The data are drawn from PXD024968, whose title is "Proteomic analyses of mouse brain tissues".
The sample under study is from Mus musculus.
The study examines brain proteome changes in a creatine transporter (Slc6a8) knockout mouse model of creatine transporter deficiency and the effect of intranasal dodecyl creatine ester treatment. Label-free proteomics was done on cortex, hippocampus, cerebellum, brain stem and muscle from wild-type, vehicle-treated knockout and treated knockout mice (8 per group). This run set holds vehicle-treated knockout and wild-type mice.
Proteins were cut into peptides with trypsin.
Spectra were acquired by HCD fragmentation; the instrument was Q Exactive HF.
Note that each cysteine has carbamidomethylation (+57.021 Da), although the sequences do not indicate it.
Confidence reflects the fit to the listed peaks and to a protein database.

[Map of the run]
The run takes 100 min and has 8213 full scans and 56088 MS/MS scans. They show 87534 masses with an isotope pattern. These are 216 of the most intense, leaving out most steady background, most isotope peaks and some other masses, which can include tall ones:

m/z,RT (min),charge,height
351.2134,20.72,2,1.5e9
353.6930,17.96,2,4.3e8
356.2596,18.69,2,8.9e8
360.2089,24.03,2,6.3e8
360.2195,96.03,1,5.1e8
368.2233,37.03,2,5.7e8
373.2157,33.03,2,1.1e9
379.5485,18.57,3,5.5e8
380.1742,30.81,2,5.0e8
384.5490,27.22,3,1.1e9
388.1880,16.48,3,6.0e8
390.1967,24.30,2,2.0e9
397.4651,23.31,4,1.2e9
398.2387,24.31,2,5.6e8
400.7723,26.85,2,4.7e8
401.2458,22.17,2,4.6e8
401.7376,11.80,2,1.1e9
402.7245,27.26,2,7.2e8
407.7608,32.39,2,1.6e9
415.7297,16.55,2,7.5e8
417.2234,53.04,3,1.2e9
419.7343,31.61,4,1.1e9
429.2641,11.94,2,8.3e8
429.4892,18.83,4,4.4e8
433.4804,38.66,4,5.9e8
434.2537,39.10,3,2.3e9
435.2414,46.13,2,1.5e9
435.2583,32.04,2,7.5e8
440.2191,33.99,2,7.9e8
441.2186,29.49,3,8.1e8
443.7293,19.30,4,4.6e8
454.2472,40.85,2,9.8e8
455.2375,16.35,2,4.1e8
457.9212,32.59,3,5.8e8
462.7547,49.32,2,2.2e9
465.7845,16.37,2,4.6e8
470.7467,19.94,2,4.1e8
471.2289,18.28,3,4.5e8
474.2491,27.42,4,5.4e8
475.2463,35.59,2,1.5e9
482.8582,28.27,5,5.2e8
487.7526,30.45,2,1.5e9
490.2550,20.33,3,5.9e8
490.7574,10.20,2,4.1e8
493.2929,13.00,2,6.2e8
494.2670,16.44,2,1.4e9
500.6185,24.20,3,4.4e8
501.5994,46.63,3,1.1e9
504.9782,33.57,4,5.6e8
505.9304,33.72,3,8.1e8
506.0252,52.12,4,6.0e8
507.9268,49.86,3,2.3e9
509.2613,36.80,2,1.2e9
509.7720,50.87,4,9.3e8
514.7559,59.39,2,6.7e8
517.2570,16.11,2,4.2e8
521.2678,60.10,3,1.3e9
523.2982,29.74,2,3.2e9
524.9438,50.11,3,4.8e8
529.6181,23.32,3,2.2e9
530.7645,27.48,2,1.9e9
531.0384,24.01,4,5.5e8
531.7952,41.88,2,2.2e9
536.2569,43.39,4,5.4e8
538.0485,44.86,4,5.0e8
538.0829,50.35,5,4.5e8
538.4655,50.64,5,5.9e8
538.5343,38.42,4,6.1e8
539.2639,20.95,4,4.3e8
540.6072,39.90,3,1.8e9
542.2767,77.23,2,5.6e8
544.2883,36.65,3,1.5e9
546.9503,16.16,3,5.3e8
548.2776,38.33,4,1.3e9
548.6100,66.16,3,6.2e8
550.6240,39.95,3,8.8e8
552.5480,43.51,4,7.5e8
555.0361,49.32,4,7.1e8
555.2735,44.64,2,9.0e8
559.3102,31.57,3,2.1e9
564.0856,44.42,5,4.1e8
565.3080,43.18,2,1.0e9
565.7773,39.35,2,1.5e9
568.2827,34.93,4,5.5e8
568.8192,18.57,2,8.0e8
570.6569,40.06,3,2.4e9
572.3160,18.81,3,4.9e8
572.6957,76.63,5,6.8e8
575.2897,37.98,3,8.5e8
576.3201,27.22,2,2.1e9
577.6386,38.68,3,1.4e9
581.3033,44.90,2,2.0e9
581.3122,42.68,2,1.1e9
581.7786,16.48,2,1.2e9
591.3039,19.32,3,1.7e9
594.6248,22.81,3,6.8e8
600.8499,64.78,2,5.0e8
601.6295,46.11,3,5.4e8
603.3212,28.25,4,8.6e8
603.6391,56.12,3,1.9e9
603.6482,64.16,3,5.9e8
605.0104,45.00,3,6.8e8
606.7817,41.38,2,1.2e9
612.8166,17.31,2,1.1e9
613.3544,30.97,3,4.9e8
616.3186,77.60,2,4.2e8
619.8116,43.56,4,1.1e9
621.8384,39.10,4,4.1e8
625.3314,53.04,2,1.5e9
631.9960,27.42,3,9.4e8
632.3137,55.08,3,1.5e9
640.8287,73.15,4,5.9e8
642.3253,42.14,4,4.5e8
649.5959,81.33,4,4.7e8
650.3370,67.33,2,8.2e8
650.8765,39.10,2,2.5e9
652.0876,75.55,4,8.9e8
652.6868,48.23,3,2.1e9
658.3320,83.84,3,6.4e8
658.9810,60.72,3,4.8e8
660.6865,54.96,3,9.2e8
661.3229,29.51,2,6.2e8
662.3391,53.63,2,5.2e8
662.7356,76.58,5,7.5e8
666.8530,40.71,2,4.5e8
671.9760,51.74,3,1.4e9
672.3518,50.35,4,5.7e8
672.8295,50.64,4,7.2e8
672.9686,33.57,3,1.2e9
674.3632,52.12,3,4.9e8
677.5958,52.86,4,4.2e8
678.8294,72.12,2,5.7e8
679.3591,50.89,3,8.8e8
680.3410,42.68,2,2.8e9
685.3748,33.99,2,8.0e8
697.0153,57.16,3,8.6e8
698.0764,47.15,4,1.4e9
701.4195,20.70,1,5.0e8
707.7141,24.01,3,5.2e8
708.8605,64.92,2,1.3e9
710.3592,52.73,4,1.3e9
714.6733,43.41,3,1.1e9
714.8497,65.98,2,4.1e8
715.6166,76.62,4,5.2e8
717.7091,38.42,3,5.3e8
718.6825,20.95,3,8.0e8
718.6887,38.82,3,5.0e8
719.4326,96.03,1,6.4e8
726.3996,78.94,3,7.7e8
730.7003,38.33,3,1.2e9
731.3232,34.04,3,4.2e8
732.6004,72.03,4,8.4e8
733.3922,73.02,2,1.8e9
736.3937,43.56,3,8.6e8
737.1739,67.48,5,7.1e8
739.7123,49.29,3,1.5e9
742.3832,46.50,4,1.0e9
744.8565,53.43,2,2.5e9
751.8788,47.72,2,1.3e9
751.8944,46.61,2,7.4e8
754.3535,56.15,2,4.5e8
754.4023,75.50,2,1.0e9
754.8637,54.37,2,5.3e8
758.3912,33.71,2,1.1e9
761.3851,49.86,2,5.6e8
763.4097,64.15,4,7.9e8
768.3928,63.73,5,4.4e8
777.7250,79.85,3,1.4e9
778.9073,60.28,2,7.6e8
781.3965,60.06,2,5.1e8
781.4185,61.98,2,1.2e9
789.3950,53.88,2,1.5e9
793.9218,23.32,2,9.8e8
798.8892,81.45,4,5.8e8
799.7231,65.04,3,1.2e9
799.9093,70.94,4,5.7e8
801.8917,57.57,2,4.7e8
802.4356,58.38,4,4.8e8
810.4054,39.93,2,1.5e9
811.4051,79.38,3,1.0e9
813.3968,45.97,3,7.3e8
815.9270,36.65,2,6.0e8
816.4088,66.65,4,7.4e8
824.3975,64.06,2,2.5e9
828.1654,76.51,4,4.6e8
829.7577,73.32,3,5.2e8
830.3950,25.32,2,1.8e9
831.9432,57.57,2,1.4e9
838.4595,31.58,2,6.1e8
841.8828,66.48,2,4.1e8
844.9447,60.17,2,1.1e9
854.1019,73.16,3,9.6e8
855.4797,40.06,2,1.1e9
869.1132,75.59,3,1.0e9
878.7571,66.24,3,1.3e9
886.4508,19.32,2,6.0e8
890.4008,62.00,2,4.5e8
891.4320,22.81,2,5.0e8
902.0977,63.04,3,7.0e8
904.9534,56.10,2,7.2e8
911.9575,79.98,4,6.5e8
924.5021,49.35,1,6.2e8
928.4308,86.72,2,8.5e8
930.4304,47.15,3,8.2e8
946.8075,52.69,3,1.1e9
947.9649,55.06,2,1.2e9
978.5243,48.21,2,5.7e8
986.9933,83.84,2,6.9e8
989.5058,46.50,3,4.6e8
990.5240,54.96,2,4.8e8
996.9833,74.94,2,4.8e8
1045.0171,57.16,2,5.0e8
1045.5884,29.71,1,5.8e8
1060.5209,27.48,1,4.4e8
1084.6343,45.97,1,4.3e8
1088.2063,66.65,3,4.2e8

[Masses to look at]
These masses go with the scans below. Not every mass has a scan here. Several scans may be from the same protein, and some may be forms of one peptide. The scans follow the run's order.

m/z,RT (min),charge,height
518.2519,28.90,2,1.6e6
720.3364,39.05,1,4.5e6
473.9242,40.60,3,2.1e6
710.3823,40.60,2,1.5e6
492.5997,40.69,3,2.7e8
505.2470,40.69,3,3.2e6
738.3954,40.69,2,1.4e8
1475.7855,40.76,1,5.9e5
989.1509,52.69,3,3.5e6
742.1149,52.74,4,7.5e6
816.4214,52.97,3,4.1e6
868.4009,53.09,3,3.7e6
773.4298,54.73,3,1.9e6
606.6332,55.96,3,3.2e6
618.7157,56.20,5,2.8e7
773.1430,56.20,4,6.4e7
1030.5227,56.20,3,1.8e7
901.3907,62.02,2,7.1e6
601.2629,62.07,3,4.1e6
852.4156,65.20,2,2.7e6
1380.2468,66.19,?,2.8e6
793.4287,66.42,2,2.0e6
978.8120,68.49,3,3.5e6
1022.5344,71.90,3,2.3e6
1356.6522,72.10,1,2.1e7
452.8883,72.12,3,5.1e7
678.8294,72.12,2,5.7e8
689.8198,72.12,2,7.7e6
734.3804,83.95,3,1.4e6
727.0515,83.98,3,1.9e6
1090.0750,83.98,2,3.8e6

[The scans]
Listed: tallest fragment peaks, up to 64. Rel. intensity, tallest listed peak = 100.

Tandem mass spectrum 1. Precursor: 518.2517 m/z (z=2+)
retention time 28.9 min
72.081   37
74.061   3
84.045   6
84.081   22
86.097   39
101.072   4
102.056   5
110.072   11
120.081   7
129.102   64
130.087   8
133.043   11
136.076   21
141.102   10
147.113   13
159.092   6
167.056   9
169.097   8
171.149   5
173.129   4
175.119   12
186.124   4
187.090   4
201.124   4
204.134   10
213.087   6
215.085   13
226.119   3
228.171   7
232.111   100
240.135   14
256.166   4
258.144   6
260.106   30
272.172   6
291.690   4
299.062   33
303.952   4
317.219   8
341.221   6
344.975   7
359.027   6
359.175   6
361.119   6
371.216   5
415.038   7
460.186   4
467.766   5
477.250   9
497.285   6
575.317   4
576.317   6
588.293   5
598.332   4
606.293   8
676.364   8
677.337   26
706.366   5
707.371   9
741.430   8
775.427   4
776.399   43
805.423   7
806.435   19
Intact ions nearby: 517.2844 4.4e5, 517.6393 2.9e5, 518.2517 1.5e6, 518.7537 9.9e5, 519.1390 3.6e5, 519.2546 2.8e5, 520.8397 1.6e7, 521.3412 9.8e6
Annotation: 72.081 -> imm V, 84.045 -> imm E-18, 84.081 -> imm K-17, 86.097 -> imm L/I, 102.056 -> imm E, 129.102 -> y1-18, 130.087 -> y1-17, 133.043 -> a1, 147.113 -> y1, 186.124 -> y2-18, 204.134 -> y2, 232.111 -> a2, 260.106 -> b2, 317.219 -> y3, 359.175 -> b3, 361.119 -> internal-AEC, 460.186 -> internal-VAEC, 477.250 -> y4, 606.293 -> y5, 677.337 -> y6, 776.399 -> y7
Peptide matches:
  CVVAECIGK (0.99)

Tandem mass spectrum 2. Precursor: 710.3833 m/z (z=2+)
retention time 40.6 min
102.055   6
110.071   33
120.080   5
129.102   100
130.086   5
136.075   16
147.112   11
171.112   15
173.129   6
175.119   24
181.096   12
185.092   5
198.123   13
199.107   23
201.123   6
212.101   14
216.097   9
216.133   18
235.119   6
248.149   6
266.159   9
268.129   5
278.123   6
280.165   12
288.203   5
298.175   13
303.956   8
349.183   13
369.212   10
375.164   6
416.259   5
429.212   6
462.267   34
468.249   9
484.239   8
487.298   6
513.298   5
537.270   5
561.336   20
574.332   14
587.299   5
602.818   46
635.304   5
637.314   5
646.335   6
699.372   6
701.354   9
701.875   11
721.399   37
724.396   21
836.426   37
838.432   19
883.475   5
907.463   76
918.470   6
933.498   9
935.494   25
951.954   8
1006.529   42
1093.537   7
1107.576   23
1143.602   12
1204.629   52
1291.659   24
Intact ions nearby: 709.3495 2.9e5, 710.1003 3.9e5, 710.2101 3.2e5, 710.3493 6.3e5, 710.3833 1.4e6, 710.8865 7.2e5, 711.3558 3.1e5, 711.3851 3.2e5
Annotation: 120.080 -> imm F, 171.112 -> internal-VA, 173.129 -> internal-TV-28, 175.119 -> y1, 185.092 -> internal-SP, 198.123 -> b2-18, 199.107 -> b2-17, 201.123 -> internal-TV, 216.133 -> b2, 280.165 -> internal-PTV-18, 288.203 -> y2, 298.175 -> internal-PTV, 369.212 -> internal-PTVA, 416.259 -> y3, 484.239 -> internal-PTVAD, 487.298 -> y4, 513.298 -> b5, 574.332 -> y5, 602.818 -> y11^2, 646.335 -> y12^2, 699.372 -> b7, 701.875 -> precursor-17^2, 721.399 -> y6, 836.426 -> y7, 907.463 -> y8, 1006.529 -> y9, 1107.576 -> y10, 1204.629 -> y11, 1291.659 -> y12
Peptide matches:
  KSPTVADFSAQIR (0.99)

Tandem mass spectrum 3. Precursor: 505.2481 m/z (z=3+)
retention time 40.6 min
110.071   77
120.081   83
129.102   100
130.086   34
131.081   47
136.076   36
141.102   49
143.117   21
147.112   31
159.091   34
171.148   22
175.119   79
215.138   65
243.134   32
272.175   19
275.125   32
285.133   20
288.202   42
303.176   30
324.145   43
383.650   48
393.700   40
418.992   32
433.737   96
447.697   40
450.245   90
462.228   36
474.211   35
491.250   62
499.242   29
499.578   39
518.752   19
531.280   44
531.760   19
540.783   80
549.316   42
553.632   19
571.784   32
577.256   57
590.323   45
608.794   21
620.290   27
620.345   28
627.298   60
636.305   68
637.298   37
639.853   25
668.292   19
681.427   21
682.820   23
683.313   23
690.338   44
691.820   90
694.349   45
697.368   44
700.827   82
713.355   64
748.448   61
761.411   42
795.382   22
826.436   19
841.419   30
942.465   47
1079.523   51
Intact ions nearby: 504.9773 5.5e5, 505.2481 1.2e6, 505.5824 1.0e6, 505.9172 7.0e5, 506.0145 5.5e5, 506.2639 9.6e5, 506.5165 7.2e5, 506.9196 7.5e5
Annotation: 120.081 -> imm F, 175.119 -> y1, 215.138 -> a2, 243.134 -> b2, 303.176 -> y3, 447.697 -> b8^2, 450.245 -> y4, 474.211 -> b9-18^2, 499.242 -> precursor-18^3, 499.578 -> precursor-17^3, 549.316 -> y5, 571.784 -> y11^2, 620.345 -> y6, 627.298 -> y12-18^2, 636.305 -> y12^2, 691.820 -> y13-18^2, 700.827 -> y13^2, 748.448 -> y7
Peptide matches:
  IEEALGDKAVFAGR plus a calcium ion in place of two protons (+37.947 Da), site not determined (0.90)

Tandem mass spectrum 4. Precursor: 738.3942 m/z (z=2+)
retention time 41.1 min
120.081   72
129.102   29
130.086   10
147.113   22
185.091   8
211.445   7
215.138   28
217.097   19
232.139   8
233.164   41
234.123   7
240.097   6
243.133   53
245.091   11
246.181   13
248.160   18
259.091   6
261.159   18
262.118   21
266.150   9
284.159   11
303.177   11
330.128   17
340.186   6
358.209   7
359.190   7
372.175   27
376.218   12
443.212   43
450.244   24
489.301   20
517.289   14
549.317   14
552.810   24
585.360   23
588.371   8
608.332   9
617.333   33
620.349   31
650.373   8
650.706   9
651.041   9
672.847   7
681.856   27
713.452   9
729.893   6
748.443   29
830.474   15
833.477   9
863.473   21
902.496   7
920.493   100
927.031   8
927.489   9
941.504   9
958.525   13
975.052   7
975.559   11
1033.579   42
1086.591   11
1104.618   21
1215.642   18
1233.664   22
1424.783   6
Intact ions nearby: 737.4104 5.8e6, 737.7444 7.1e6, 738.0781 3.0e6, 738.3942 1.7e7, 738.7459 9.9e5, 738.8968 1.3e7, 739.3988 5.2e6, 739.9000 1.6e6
Relative to scan 3, this peptide measures about 37.95 Da lighter. Recurring here: that scan's b2, y3, y4, y5, y6 and y7. Shifted by that mass, divided by the ion's charge: that scan's y11^2 to 552.810, y12^2 to 617.333, y13^2 to 681.856.
Annotation: 120.081 -> imm F, 215.138 -> a2, 232.139 -> y2, 243.133 -> b2, 259.091 -> internal-EE, 303.177 -> y3, 330.128 -> internal-EEA, 372.175 -> b3, 443.212 -> b4, 450.244 -> y4, 517.289 -> y10^2, 549.317 -> y5, 552.810 -> y11^2, 608.332 -> y12-18^2, 617.333 -> y12^2, 620.349 -> y6, 672.847 -> y13-18^2, 681.856 -> y13^2, 748.443 -> y7, 863.473 -> y8, 920.493 -> y9, 927.489 -> b9, 1033.579 -> y10, 1086.591 -> y11-18, 1104.618 -> y11, 1215.642 -> y12-18, 1233.664 -> y12
Peptide matches:
  IEEALGDKAVFAGR (0.99)

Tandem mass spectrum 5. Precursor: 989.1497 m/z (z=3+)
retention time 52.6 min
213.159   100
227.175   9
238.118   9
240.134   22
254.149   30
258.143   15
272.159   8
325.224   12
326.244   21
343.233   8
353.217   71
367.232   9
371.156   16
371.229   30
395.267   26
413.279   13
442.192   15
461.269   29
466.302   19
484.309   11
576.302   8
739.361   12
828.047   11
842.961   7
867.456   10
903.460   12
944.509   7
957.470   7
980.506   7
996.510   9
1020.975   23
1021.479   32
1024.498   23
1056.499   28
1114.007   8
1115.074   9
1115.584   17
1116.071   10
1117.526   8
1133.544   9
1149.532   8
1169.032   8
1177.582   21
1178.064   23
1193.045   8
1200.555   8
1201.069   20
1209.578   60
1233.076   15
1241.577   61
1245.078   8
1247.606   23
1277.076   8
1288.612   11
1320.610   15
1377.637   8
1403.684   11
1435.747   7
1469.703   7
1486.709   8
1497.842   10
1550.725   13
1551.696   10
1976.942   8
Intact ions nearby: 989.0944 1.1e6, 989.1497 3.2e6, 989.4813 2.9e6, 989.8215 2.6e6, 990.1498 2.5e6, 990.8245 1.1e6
Annotation: 213.159 -> b2, 227.175 -> internal-II, 240.134 -> internal-EK-18, 254.149 -> internal-ISA-18, 258.143 -> internal-EK, 272.159 -> internal-ISA, 326.244 -> b3, 371.156 -> internal-PSAD, 395.267 -> b4-18, 413.279 -> b4, 442.192 -> internal-PSADA, 461.269 -> y4, 466.302 -> b5-18, 484.309 -> b5, 576.302 -> y5, 739.361 -> y6, 867.456 -> y7, 996.510 -> y8, 1020.975 -> y17^2, 1021.479 -> y17^2+i, 1024.498 -> y18-64^2, 1056.499 -> y18^2, 1114.007 -> y19^2, 1117.526 -> y20-64^2, 1133.544 -> y9, 1149.532 -> y20^2, 1193.045 -> y21^2, 1209.578 -> y22-64^2, 1233.076 -> y22-17^2, 1241.577 -> y22^2, 1247.606 -> y10, 1277.076 -> y23^2, 1288.612 -> y24-64^2, 1320.610 -> y24^2, 1403.684 -> y12, 1550.725 -> y13, 1976.942 -> y17-64
Peptide matches:
  VIISAPSADAPM(+15.99)FVM(+15.99)GVNHEKYDNSLK (0.99)

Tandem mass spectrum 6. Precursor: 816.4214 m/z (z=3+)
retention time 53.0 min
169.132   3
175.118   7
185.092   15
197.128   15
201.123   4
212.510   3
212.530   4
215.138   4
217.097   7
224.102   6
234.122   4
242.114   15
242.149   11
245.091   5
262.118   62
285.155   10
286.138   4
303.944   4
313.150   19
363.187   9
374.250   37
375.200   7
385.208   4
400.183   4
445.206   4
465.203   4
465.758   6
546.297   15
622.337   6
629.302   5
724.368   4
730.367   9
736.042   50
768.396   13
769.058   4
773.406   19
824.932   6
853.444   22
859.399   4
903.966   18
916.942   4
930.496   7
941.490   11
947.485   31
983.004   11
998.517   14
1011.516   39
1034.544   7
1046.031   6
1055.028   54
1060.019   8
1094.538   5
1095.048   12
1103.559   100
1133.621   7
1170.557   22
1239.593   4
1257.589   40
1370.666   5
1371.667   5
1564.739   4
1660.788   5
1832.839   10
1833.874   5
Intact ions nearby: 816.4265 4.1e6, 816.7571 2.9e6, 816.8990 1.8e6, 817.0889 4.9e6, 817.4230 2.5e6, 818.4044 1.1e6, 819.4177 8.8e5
Annotation: 169.132 -> internal-VP-28, 175.118 -> y1, 185.092 -> internal-PS, 197.128 -> internal-VP, 224.102 -> internal-PSG-18, 242.114 -> internal-PSG, 242.149 -> b3, 313.150 -> internal-PSGA, 374.250 -> y3, 400.183 -> internal-PSGAS, 465.758 -> y8^2, 546.297 -> y5, 622.337 -> y11^2, 736.042 -> y21^3, 768.396 -> y13^2, 769.058 -> y22^3, 824.932 -> y14^2, 853.444 -> y15^2, 903.966 -> y16^2, 947.485 -> y17^2, 983.004 -> y18^2, 1011.516 -> y19^2, 1046.031 -> y20-18^2, 1055.028 -> y20^2, 1095.048 -> y21-17^2, 1103.559 -> y21^2
Peptide matches:
  AAVPSGASTGIYEALELRDGDKAR (0.99)

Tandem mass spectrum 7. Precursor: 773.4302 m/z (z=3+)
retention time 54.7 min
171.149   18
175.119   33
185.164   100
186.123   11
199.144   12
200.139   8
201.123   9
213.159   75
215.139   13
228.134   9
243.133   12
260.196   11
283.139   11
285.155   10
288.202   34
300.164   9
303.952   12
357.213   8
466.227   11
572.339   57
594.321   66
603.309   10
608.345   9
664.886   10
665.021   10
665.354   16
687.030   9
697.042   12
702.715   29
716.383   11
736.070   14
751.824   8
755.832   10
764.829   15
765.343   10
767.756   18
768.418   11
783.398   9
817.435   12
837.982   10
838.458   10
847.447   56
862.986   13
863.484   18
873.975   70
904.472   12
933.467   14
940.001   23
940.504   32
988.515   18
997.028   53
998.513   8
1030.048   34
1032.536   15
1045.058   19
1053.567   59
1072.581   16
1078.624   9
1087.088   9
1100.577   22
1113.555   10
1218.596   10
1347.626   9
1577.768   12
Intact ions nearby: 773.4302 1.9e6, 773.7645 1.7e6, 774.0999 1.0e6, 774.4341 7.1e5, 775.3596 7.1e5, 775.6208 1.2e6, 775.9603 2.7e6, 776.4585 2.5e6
Annotation: 185.164 -> a2, 186.123 -> internal-GK, 200.139 -> internal-IN-28, 213.159 -> b2, 215.139 -> internal-IT, 228.134 -> internal-IN, 260.196 -> y2, 285.155 -> internal-ING, 300.164 -> internal-NGK, 357.213 -> y3-17, 572.339 -> y5, 665.021 -> y17^3, 665.354 -> y17^3+i, 702.715 -> y18^3, 767.756 -> precursor-17^3, 847.447 -> y14^2, 873.975 -> b15^2, 940.001 -> y16^2, 940.504 -> y16^2+i, 988.515 -> y17-17^2, 997.028 -> y17^2, 1030.048 -> b18^2, 1045.058 -> y18-17^2, 1053.567 -> y18^2
Peptide matches:
  LVINGKPITIFQERDPTNIK plus a sodium ion in place of a proton (+21.982 Da), site not determined (0.40)

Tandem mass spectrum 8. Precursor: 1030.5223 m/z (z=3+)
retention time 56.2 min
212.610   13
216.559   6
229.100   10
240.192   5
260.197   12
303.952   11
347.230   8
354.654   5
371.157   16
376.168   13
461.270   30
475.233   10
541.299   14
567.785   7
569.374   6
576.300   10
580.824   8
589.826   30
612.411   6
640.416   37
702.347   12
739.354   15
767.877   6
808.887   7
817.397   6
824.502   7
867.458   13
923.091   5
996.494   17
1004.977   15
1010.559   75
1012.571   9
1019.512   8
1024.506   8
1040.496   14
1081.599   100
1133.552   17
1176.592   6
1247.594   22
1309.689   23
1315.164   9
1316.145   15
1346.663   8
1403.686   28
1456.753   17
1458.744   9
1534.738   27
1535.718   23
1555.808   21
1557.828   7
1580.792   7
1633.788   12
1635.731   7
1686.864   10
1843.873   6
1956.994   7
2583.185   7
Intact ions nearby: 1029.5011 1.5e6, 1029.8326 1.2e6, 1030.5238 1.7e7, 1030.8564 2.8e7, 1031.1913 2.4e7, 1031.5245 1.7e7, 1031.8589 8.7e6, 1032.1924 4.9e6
Relative to scan 5, this peptide measures about 124.12 Da heavier. The peaks in common include scan 5's y4, y5, y6, y7, y8, y9, y10 and y12.
Annotation: 229.100 -> internal-PM, 260.197 -> y2, 347.230 -> y3, 371.157 -> internal-PSAD, 376.168 -> internal-PMF, 461.270 -> y4, 475.233 -> internal-PMFV, 541.299 -> b11^2, 569.374 -> b5, 576.300 -> y5, 580.824 -> b12-18^2, 589.826 -> b12^2, 640.416 -> b6, 702.347 -> y12^2, 739.354 -> y6, 767.877 -> y13^2, 808.887 -> y14-17^2, 817.397 -> y14^2, 824.502 -> b8, 867.458 -> y7, 996.494 -> y8, 1004.977 -> y17^2, 1010.559 -> b10, 1024.506 -> precursor-18^3, 1040.496 -> y18^2, 1081.599 -> b11, 1133.552 -> y9, 1247.594 -> y10, 1309.689 -> b13, 1315.164 -> b24^2, 1346.663 -> y11, 1403.686 -> y12, 1456.753 -> b14, 1534.738 -> y13, 1555.808 -> b15, 1633.788 -> y14, 1686.864 -> b16, 1956.994 -> b19
Peptide matches:
  RVIISAPSADAPMFVMGVNHEKYDNSLK (0.99)

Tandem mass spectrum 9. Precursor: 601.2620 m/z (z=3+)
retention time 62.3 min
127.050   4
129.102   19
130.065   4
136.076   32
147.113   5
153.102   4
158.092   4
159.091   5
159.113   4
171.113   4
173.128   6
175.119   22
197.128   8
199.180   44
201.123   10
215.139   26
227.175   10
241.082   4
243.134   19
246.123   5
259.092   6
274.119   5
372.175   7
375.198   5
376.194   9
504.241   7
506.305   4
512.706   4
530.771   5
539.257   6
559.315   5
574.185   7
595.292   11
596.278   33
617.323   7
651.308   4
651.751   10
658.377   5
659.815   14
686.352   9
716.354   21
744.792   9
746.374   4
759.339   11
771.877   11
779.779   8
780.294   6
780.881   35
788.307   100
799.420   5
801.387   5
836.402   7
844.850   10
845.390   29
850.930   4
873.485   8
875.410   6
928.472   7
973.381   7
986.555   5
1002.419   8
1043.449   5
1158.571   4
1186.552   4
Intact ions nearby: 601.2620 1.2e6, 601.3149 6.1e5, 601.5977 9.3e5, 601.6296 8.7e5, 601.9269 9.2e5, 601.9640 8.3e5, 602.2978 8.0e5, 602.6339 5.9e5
Annotation: 136.076 -> imm Y, 158.092 -> y1-17, 159.091 -> imm W, 173.128 -> internal-IS-28, 175.119 -> y1, 199.180 -> a2, 201.123 -> internal-IS, 227.175 -> b2, 246.123 -> internal-SW-28, 274.119 -> internal-SW, 376.194 -> y3, 539.257 -> y4, 596.278 -> y5, 651.751 -> y10^2, 744.792 -> y11^2, 759.339 -> y6, 788.307 -> y12^2, 844.850 -> y13^2, 1002.419 -> y8, 1043.449 -> b8
Peptide matches:
  LISWYDNEYGYSNR with a sodium ion in place of a proton (+21.982 Da); the site is not settled (0.90)

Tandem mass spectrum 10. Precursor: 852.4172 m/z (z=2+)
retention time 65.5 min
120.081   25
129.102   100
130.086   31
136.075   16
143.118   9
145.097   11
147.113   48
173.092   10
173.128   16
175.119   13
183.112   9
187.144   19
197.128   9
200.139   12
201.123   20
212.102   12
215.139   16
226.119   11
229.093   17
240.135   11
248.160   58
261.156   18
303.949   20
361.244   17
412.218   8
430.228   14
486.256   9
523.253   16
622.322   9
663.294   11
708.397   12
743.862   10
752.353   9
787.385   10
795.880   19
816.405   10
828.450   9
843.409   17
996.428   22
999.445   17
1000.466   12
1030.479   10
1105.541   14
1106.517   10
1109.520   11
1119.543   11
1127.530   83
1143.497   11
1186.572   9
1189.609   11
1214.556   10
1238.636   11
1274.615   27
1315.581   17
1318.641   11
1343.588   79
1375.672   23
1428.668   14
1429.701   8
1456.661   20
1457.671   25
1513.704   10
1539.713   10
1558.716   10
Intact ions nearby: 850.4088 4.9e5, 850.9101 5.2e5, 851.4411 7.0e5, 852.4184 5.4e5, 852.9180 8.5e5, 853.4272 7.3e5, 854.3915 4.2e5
Annotation: 129.102 -> y1-18, 130.086 -> y1-17, 147.113 -> y1, 215.139 -> a2, 795.880 -> y13^2, 843.409 -> b7, 1186.572 -> b10, 1315.581 -> b11, 1428.668 -> b12, 1539.713 -> b13-18
Peptide matches:
  IERLDTDDLDEIEK (0.70)

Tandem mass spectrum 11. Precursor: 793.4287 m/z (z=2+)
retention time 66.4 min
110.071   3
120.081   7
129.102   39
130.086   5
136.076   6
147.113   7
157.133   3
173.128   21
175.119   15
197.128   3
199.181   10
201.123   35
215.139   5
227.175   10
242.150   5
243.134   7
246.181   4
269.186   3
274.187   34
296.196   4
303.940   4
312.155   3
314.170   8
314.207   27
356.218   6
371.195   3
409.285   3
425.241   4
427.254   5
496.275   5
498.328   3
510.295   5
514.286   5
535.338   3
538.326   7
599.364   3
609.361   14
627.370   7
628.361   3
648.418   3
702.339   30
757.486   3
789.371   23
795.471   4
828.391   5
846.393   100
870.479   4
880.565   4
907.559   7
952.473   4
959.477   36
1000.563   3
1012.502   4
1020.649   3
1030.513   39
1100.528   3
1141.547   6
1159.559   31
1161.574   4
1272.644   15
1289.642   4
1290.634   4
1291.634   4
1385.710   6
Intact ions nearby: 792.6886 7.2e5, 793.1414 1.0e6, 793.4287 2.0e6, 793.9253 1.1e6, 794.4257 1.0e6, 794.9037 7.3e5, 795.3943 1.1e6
Annotation: 173.128 -> a2, 175.119 -> y1, 199.181 -> internal-LL-28, 201.123 -> b2, 215.139 -> internal-LE-28, 227.175 -> internal-LL, 242.150 -> internal-ALG, 243.134 -> internal-LE, 274.187 -> y2, 296.196 -> b3-18, 314.170 -> internal-LEA, 314.207 -> b3, 356.218 -> internal-LLE, 427.254 -> internal-LLEA, 538.326 -> b5-18, 609.361 -> b6-18, 627.370 -> b6, 702.339 -> y6, 789.371 -> y7, 828.391 -> y8-18, 846.393 -> y8, 959.477 -> y9, 1012.502 -> y10-18, 1030.513 -> y10, 1141.547 -> y11-18, 1159.559 -> y11, 1272.644 -> y12
Peptide matches:
  TVLLEALGSPSEDVR (0.90)

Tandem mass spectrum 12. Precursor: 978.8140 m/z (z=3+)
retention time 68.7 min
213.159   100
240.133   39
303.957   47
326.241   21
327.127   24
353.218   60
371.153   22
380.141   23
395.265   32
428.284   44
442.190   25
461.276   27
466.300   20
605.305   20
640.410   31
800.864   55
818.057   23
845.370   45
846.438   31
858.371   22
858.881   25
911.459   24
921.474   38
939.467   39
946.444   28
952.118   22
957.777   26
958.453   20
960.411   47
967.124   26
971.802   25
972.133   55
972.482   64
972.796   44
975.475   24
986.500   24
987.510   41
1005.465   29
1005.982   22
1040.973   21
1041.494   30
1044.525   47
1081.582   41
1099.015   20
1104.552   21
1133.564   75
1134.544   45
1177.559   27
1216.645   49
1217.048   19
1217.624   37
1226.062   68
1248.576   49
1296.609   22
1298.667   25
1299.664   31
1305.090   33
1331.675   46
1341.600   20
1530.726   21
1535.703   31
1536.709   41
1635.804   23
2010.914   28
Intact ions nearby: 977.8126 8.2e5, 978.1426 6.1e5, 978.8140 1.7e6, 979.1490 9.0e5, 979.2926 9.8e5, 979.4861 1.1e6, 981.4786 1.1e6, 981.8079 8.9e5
Compared with scan 5, this peptide measures about 31.01 Da lighter. The peaks in common include that scan's b2, b3, y4 and y9. Moved by the same mass, divided by the ion's charge: scan 5's y17^2 to 1005.465, y18^2 to 1040.973, y21^2 to 1177.559, y22^2 to 1226.062, y24^2 to 1305.090.
Annotation: 213.159 -> b2, 326.241 -> b3, 371.153 -> internal-PSAD, 395.265 -> b4-18, 442.190 -> internal-PSADA, 461.276 -> y4, 466.300 -> b5-18, 972.796 -> precursor-18^3, 1005.465 -> y17^2, 1040.973 -> y18^2, 1133.564 -> y9, 1177.559 -> y21^2, 1217.048 -> y22-18^2, 1226.062 -> y22^2, 1248.576 -> y10, 1296.609 -> y24-17^2, 1305.090 -> y24^2, 1535.703 -> y13, 1536.709 -> y13+i
Peptide matches:
  VIISAPSADAPMFVMGVN(+0.98)HEKYDNSLK (0.75)

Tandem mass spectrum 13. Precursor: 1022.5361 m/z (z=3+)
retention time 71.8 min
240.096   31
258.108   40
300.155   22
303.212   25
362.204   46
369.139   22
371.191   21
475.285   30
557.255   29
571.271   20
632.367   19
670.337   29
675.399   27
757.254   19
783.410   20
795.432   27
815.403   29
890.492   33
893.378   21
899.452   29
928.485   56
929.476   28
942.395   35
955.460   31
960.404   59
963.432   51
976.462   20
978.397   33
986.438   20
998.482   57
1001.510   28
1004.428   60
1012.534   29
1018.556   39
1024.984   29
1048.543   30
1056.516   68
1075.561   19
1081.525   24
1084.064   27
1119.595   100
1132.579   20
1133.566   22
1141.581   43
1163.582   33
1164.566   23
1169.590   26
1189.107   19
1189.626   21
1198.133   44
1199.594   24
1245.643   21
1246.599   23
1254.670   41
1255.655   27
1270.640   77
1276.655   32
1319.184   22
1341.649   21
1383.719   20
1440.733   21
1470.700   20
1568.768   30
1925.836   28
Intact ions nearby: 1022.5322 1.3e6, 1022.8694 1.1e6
Annotation: 1056.516 -> b10, 1075.561 -> y19^2, 1169.590 -> b11
Peptide matches:
  LEATLQEEAAIQQEHLEELKRASEAVK isolated at M+2 (0.30)
  SDTPIREQHVLEELERQAVLVYTPSR (0.25)

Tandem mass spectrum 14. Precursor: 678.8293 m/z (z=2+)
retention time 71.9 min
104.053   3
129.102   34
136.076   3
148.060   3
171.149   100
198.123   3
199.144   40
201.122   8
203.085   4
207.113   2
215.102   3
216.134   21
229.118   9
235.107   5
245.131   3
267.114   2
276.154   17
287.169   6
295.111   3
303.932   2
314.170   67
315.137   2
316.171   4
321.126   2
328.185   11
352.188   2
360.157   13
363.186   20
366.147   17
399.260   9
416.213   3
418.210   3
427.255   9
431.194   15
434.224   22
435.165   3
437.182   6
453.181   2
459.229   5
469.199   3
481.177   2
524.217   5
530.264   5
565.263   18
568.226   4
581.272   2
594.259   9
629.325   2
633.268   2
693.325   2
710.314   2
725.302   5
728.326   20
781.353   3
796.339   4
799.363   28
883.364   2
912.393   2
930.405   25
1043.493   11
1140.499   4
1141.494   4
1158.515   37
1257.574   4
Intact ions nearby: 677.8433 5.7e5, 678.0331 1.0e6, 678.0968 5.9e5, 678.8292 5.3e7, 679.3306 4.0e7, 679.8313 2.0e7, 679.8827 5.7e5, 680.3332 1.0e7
Annotation: 104.053 -> imm M, 136.076 -> imm Y, 148.060 -> y1, 171.149 -> a2, 198.123 -> internal-SK-18, 199.144 -> b2, 201.122 -> internal-DL-28, 203.085 -> internal-MA, 207.113 -> internal-AY-28, 215.102 -> internal-VD, 216.134 -> internal-SK, 229.118 -> internal-DL, 235.107 -> internal-AY, 245.131 -> internal-LM, 267.114 -> internal-YM-28, 276.154 -> y2, 287.169 -> internal-ASK, 295.111 -> internal-YM, 314.170 -> b3, 328.185 -> internal-VDL, 360.157 -> internal-DLM, 363.186 -> y3, 366.147 -> internal-MAY, 399.260 -> a4, 416.213 -> y4-18, 418.210 -> internal-MASK, 427.255 -> b4, 431.194 -> internal-DLMA, 434.224 -> y4, 437.182 -> internal-AYMA, 453.181 -> internal-YMAS, 459.229 -> internal-VDLM, 565.263 -> y5, 629.325 -> b6, 710.314 -> y6-18, 728.326 -> y6, 781.353 -> y7-18, 799.363 -> y7, 912.393 -> y8-18, 930.405 -> y8, 1043.493 -> y9, 1140.499 -> y10-18, 1141.494 -> y10-17, 1158.515 -> y10, 1257.574 -> y11
Peptide matches:
  VVDLMAYMASKE (0.99)

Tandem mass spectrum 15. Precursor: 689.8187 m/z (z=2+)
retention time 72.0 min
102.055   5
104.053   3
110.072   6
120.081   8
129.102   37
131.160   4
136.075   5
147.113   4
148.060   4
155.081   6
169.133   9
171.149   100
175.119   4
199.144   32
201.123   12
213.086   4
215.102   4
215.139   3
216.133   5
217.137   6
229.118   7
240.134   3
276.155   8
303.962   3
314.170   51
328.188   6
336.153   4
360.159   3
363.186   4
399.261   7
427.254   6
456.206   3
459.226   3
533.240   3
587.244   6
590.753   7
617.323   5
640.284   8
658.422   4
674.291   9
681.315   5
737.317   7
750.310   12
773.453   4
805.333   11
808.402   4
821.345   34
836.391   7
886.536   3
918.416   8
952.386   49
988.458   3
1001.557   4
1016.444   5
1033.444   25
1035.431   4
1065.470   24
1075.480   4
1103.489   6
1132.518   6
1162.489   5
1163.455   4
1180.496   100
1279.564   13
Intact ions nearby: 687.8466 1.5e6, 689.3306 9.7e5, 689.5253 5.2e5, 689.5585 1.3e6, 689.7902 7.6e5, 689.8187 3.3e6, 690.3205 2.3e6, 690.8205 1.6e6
Annotation: -
Peptide matches: unknown

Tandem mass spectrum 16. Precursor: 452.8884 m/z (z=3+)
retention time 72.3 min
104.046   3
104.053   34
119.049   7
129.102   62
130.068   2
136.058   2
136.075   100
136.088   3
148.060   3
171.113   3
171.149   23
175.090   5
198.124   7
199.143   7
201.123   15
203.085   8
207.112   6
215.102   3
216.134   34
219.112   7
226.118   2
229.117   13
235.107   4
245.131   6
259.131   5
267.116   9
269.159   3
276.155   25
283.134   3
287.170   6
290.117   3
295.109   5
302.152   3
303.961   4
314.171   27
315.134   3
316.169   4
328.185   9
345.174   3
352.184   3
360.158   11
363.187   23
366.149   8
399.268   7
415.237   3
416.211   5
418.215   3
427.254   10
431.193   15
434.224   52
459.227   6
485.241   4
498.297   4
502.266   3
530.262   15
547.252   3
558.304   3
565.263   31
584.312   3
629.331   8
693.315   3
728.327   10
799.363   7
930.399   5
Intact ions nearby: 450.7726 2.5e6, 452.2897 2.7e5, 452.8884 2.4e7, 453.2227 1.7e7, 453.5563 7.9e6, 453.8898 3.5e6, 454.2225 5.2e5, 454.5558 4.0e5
The same neutral mass as scan 14, in a different charge state and at about the same time. Shared peaks include scan 14's y1, y2, y3, y4, y5, y6, y7 and y8.
Annotation: 104.053 -> imm M, 130.068 -> y2-17^2, 136.075 -> imm Y, 148.060 -> y1, 171.149 -> a2, 175.090 -> internal-MA-28, 198.124 -> internal-SK-18, 199.143 -> b2, 201.123 -> internal-DL-28, 203.085 -> internal-MA, 207.112 -> internal-AY-28, 215.102 -> internal-VD, 216.134 -> internal-SK, 229.117 -> internal-DL, 235.107 -> internal-AY, 245.131 -> internal-LM, 259.131 -> y2-17, 267.116 -> internal-YM-28, 269.159 -> internal-ASK-18, 276.155 -> y2, 283.134 -> y5^2, 287.170 -> internal-ASK, 290.117 -> internal-MAS, 295.109 -> internal-YM, 314.171 -> b3, 316.169 -> internal-LMA, 328.185 -> internal-VDL, 345.174 -> y3-18, 360.158 -> internal-DLM, 363.187 -> y3, 366.149 -> internal-MAY, 416.211 -> y4-18, 427.254 -> b4, 431.193 -> internal-DLMA, 434.224 -> y4, 459.227 -> internal-VDLM, 547.252 -> y5-18, 565.263 -> y5, 629.331 -> b6, 728.327 -> y6, 799.363 -> y7, 930.399 -> y8
Peptide matches:
  VVDLMAYMASKE (0.99)

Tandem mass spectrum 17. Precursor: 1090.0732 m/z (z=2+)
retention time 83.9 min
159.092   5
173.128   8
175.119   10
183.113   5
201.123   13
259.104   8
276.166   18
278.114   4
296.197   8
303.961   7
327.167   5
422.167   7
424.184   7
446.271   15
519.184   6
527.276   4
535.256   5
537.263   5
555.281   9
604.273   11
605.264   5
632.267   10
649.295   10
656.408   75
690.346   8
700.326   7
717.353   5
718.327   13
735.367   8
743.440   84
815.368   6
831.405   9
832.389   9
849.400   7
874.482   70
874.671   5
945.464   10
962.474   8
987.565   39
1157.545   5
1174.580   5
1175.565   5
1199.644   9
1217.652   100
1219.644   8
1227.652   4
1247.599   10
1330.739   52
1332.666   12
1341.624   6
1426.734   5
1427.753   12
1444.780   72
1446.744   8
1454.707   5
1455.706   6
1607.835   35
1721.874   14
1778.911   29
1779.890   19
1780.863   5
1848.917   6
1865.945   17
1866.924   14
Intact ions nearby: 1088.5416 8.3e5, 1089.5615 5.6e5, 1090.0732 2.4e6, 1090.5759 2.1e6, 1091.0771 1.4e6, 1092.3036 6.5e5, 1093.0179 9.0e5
Annotation: 173.128 -> a2, 175.119 -> y1, 183.113 -> b2-18, 201.123 -> b2, 259.104 -> internal-SGN, 276.166 -> y2, 278.114 -> internal-NY, 296.197 -> b3-18, 422.167 -> internal-SGNY, 446.271 -> y4, 555.281 -> b6-17, 656.408 -> y6, 717.353 -> b7-18, 735.367 -> b7, 743.440 -> y7, 831.405 -> b8-18, 832.389 -> b8-17, 874.482 -> y8, 945.464 -> b9-17, 987.565 -> y9, 1174.580 -> b11-18, 1175.565 -> b11-17, 1199.644 -> y11-18, 1217.652 -> y11, 1330.739 -> y12, 1427.753 -> y13-17, 1444.780 -> y13, 1607.835 -> y14, 1721.874 -> y15, 1778.911 -> y16, 1848.917 -> y17-17, 1865.945 -> y17
Peptide matches:
  LSISGNYNLETLMSPLGITR (0.99)

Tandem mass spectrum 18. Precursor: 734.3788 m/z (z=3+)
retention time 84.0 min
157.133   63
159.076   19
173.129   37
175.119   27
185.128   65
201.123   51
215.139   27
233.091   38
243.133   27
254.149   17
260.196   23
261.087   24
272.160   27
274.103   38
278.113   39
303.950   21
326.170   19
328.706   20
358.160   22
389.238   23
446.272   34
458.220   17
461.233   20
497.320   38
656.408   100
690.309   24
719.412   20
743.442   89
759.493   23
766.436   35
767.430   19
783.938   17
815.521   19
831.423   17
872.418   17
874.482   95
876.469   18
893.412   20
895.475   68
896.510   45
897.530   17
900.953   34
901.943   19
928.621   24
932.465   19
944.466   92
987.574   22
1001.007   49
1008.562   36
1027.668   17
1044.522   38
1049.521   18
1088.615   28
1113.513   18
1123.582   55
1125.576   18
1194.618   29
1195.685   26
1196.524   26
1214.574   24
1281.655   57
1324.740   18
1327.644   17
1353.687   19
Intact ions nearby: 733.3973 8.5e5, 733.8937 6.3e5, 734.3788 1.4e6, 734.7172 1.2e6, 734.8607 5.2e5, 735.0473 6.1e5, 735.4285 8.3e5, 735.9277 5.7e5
Compared with scan 17, the neutral mass is about 21.98 Da heavier. The peaks in common include scan 17's b2, y1, y4, y6, y7, y8 and y9.
Annotation: 173.129 -> a2, 175.119 -> y1, 201.123 -> b2, 254.149 -> internal-GIT-18, 272.160 -> internal-GIT, 328.706 -> y6^2, 446.272 -> y4, 656.408 -> y6, 743.442 -> y7, 874.482 -> y8, 900.953 -> y16^2, 944.466 -> y17^2, 987.574 -> y9, 1001.007 -> y18^2, 1044.522 -> y19^2, 1088.615 -> y10, 1113.513 -> b10, 1214.574 -> b11, 1327.644 -> b12
Peptide matches:
  LSISGNYNLETLMSPLGITR with a sodium ion in place of a proton (+21.982 Da) (unlocalised) (0.90)

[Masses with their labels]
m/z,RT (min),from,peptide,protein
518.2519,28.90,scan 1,CVVAECIGK,Cand2
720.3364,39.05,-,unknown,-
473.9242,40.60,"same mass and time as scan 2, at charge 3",KSPTVADFSAQIR,Cand2
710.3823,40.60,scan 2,KSPTVADFSAQIR,Cand2
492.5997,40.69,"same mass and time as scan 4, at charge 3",IEEALGDKAVFAGR,Eno3
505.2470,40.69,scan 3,"IEEALGDKAVFAGR plus a calcium ion in place of two protons (+37.947 Da), site not determined",Eno3
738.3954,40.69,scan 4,IEEALGDKAVFAGR,Eno3
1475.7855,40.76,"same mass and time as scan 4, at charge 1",IEEALGDKAVFAGR,Eno3
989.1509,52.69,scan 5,VIISAPSADAPM(+15.99)FVM(+15.99)GVNHEKYDNSLK,Gapdh
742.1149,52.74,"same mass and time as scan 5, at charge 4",VIISAPSADAPM(+15.99)FVM(+15.99)GVNHEKYDNSLK,Gapdh
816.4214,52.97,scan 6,AAVPSGASTGIYEALELRDGDKAR,Eno3
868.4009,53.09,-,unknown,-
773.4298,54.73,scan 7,"LVINGKPITIFQERDPTNIK, carrying a sodium ion in place of a proton (+21.982 Da) at an undetermined site (only a guess)","Gapdh, if the peptide is right"
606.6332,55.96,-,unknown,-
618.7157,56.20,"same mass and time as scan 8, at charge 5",RVIISAPSADAPMFVMGVNHEKYDNSLK,Gapdh
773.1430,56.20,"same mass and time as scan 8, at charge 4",RVIISAPSADAPMFVMGVNHEKYDNSLK,Gapdh
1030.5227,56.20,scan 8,RVIISAPSADAPMFVMGVNHEKYDNSLK,Gapdh
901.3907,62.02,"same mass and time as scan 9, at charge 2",LISWYDNEYGYSNR + a sodium ion in place of a proton (+21.982 Da) (site open),Gapdh
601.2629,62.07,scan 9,"LISWYDNEYGYSNR and a sodium ion in place of a proton (+21.982 Da), position not fixed by the fragments",Gapdh
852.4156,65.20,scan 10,IERLDTDDLDEIEK (uncertain),"Ddx19a, if the peptide is right"
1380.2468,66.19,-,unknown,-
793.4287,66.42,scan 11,TVLLEALGSPSEDVR,Cand2
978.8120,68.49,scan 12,VIISAPSADAPMFVMGVN(+0.98)HEKYDNSLK (uncertain),"Gapdh, if the peptide is right"
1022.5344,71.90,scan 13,LEATLQEEAAIQQEHLEELKRASEAVK isolated at M+2 (only a guess),"Letm1, if the peptide is right"
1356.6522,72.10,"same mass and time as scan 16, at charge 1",VVDLMAYMASKE,Gapdh
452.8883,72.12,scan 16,VVDLMAYMASKE,Gapdh
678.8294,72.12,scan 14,VVDLMAYMASKE,Gapdh
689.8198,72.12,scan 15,unknown,-
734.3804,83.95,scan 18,LSISGNYNLETLMSPLGITR with a sodium ion in place of a proton (+21.982 Da); the site is not settled,Serpina1e
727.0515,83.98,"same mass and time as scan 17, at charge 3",LSISGNYNLETLMSPLGITR,Serpina1e
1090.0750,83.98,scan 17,LSISGNYNLETLMSPLGITR,Serpina1e

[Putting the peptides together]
- Scans 1, 2 and 11: 3 peptides of Cullin-associated NEDD8-dissociated protein 2 (Cand2, Q6ZQ73). These scans cover residues 863-877, 953-961 and 1195-1207 of its 1235 residues.
- Scans 3, 4 and 6: 2 peptides of Beta-enolase (Eno3, P21550). These scans cover residues 33-56 and 413-426 of its 434 residues.
- Scans 5, 8, 9, 14 and 16: 4 peptides of Glyceraldehyde-3-phosphate dehydrogenase (Gapdh, P16858). These scans cover residues 116-143 and 308-333 of its 333 residues. Scans 7 and 12 may belong here too.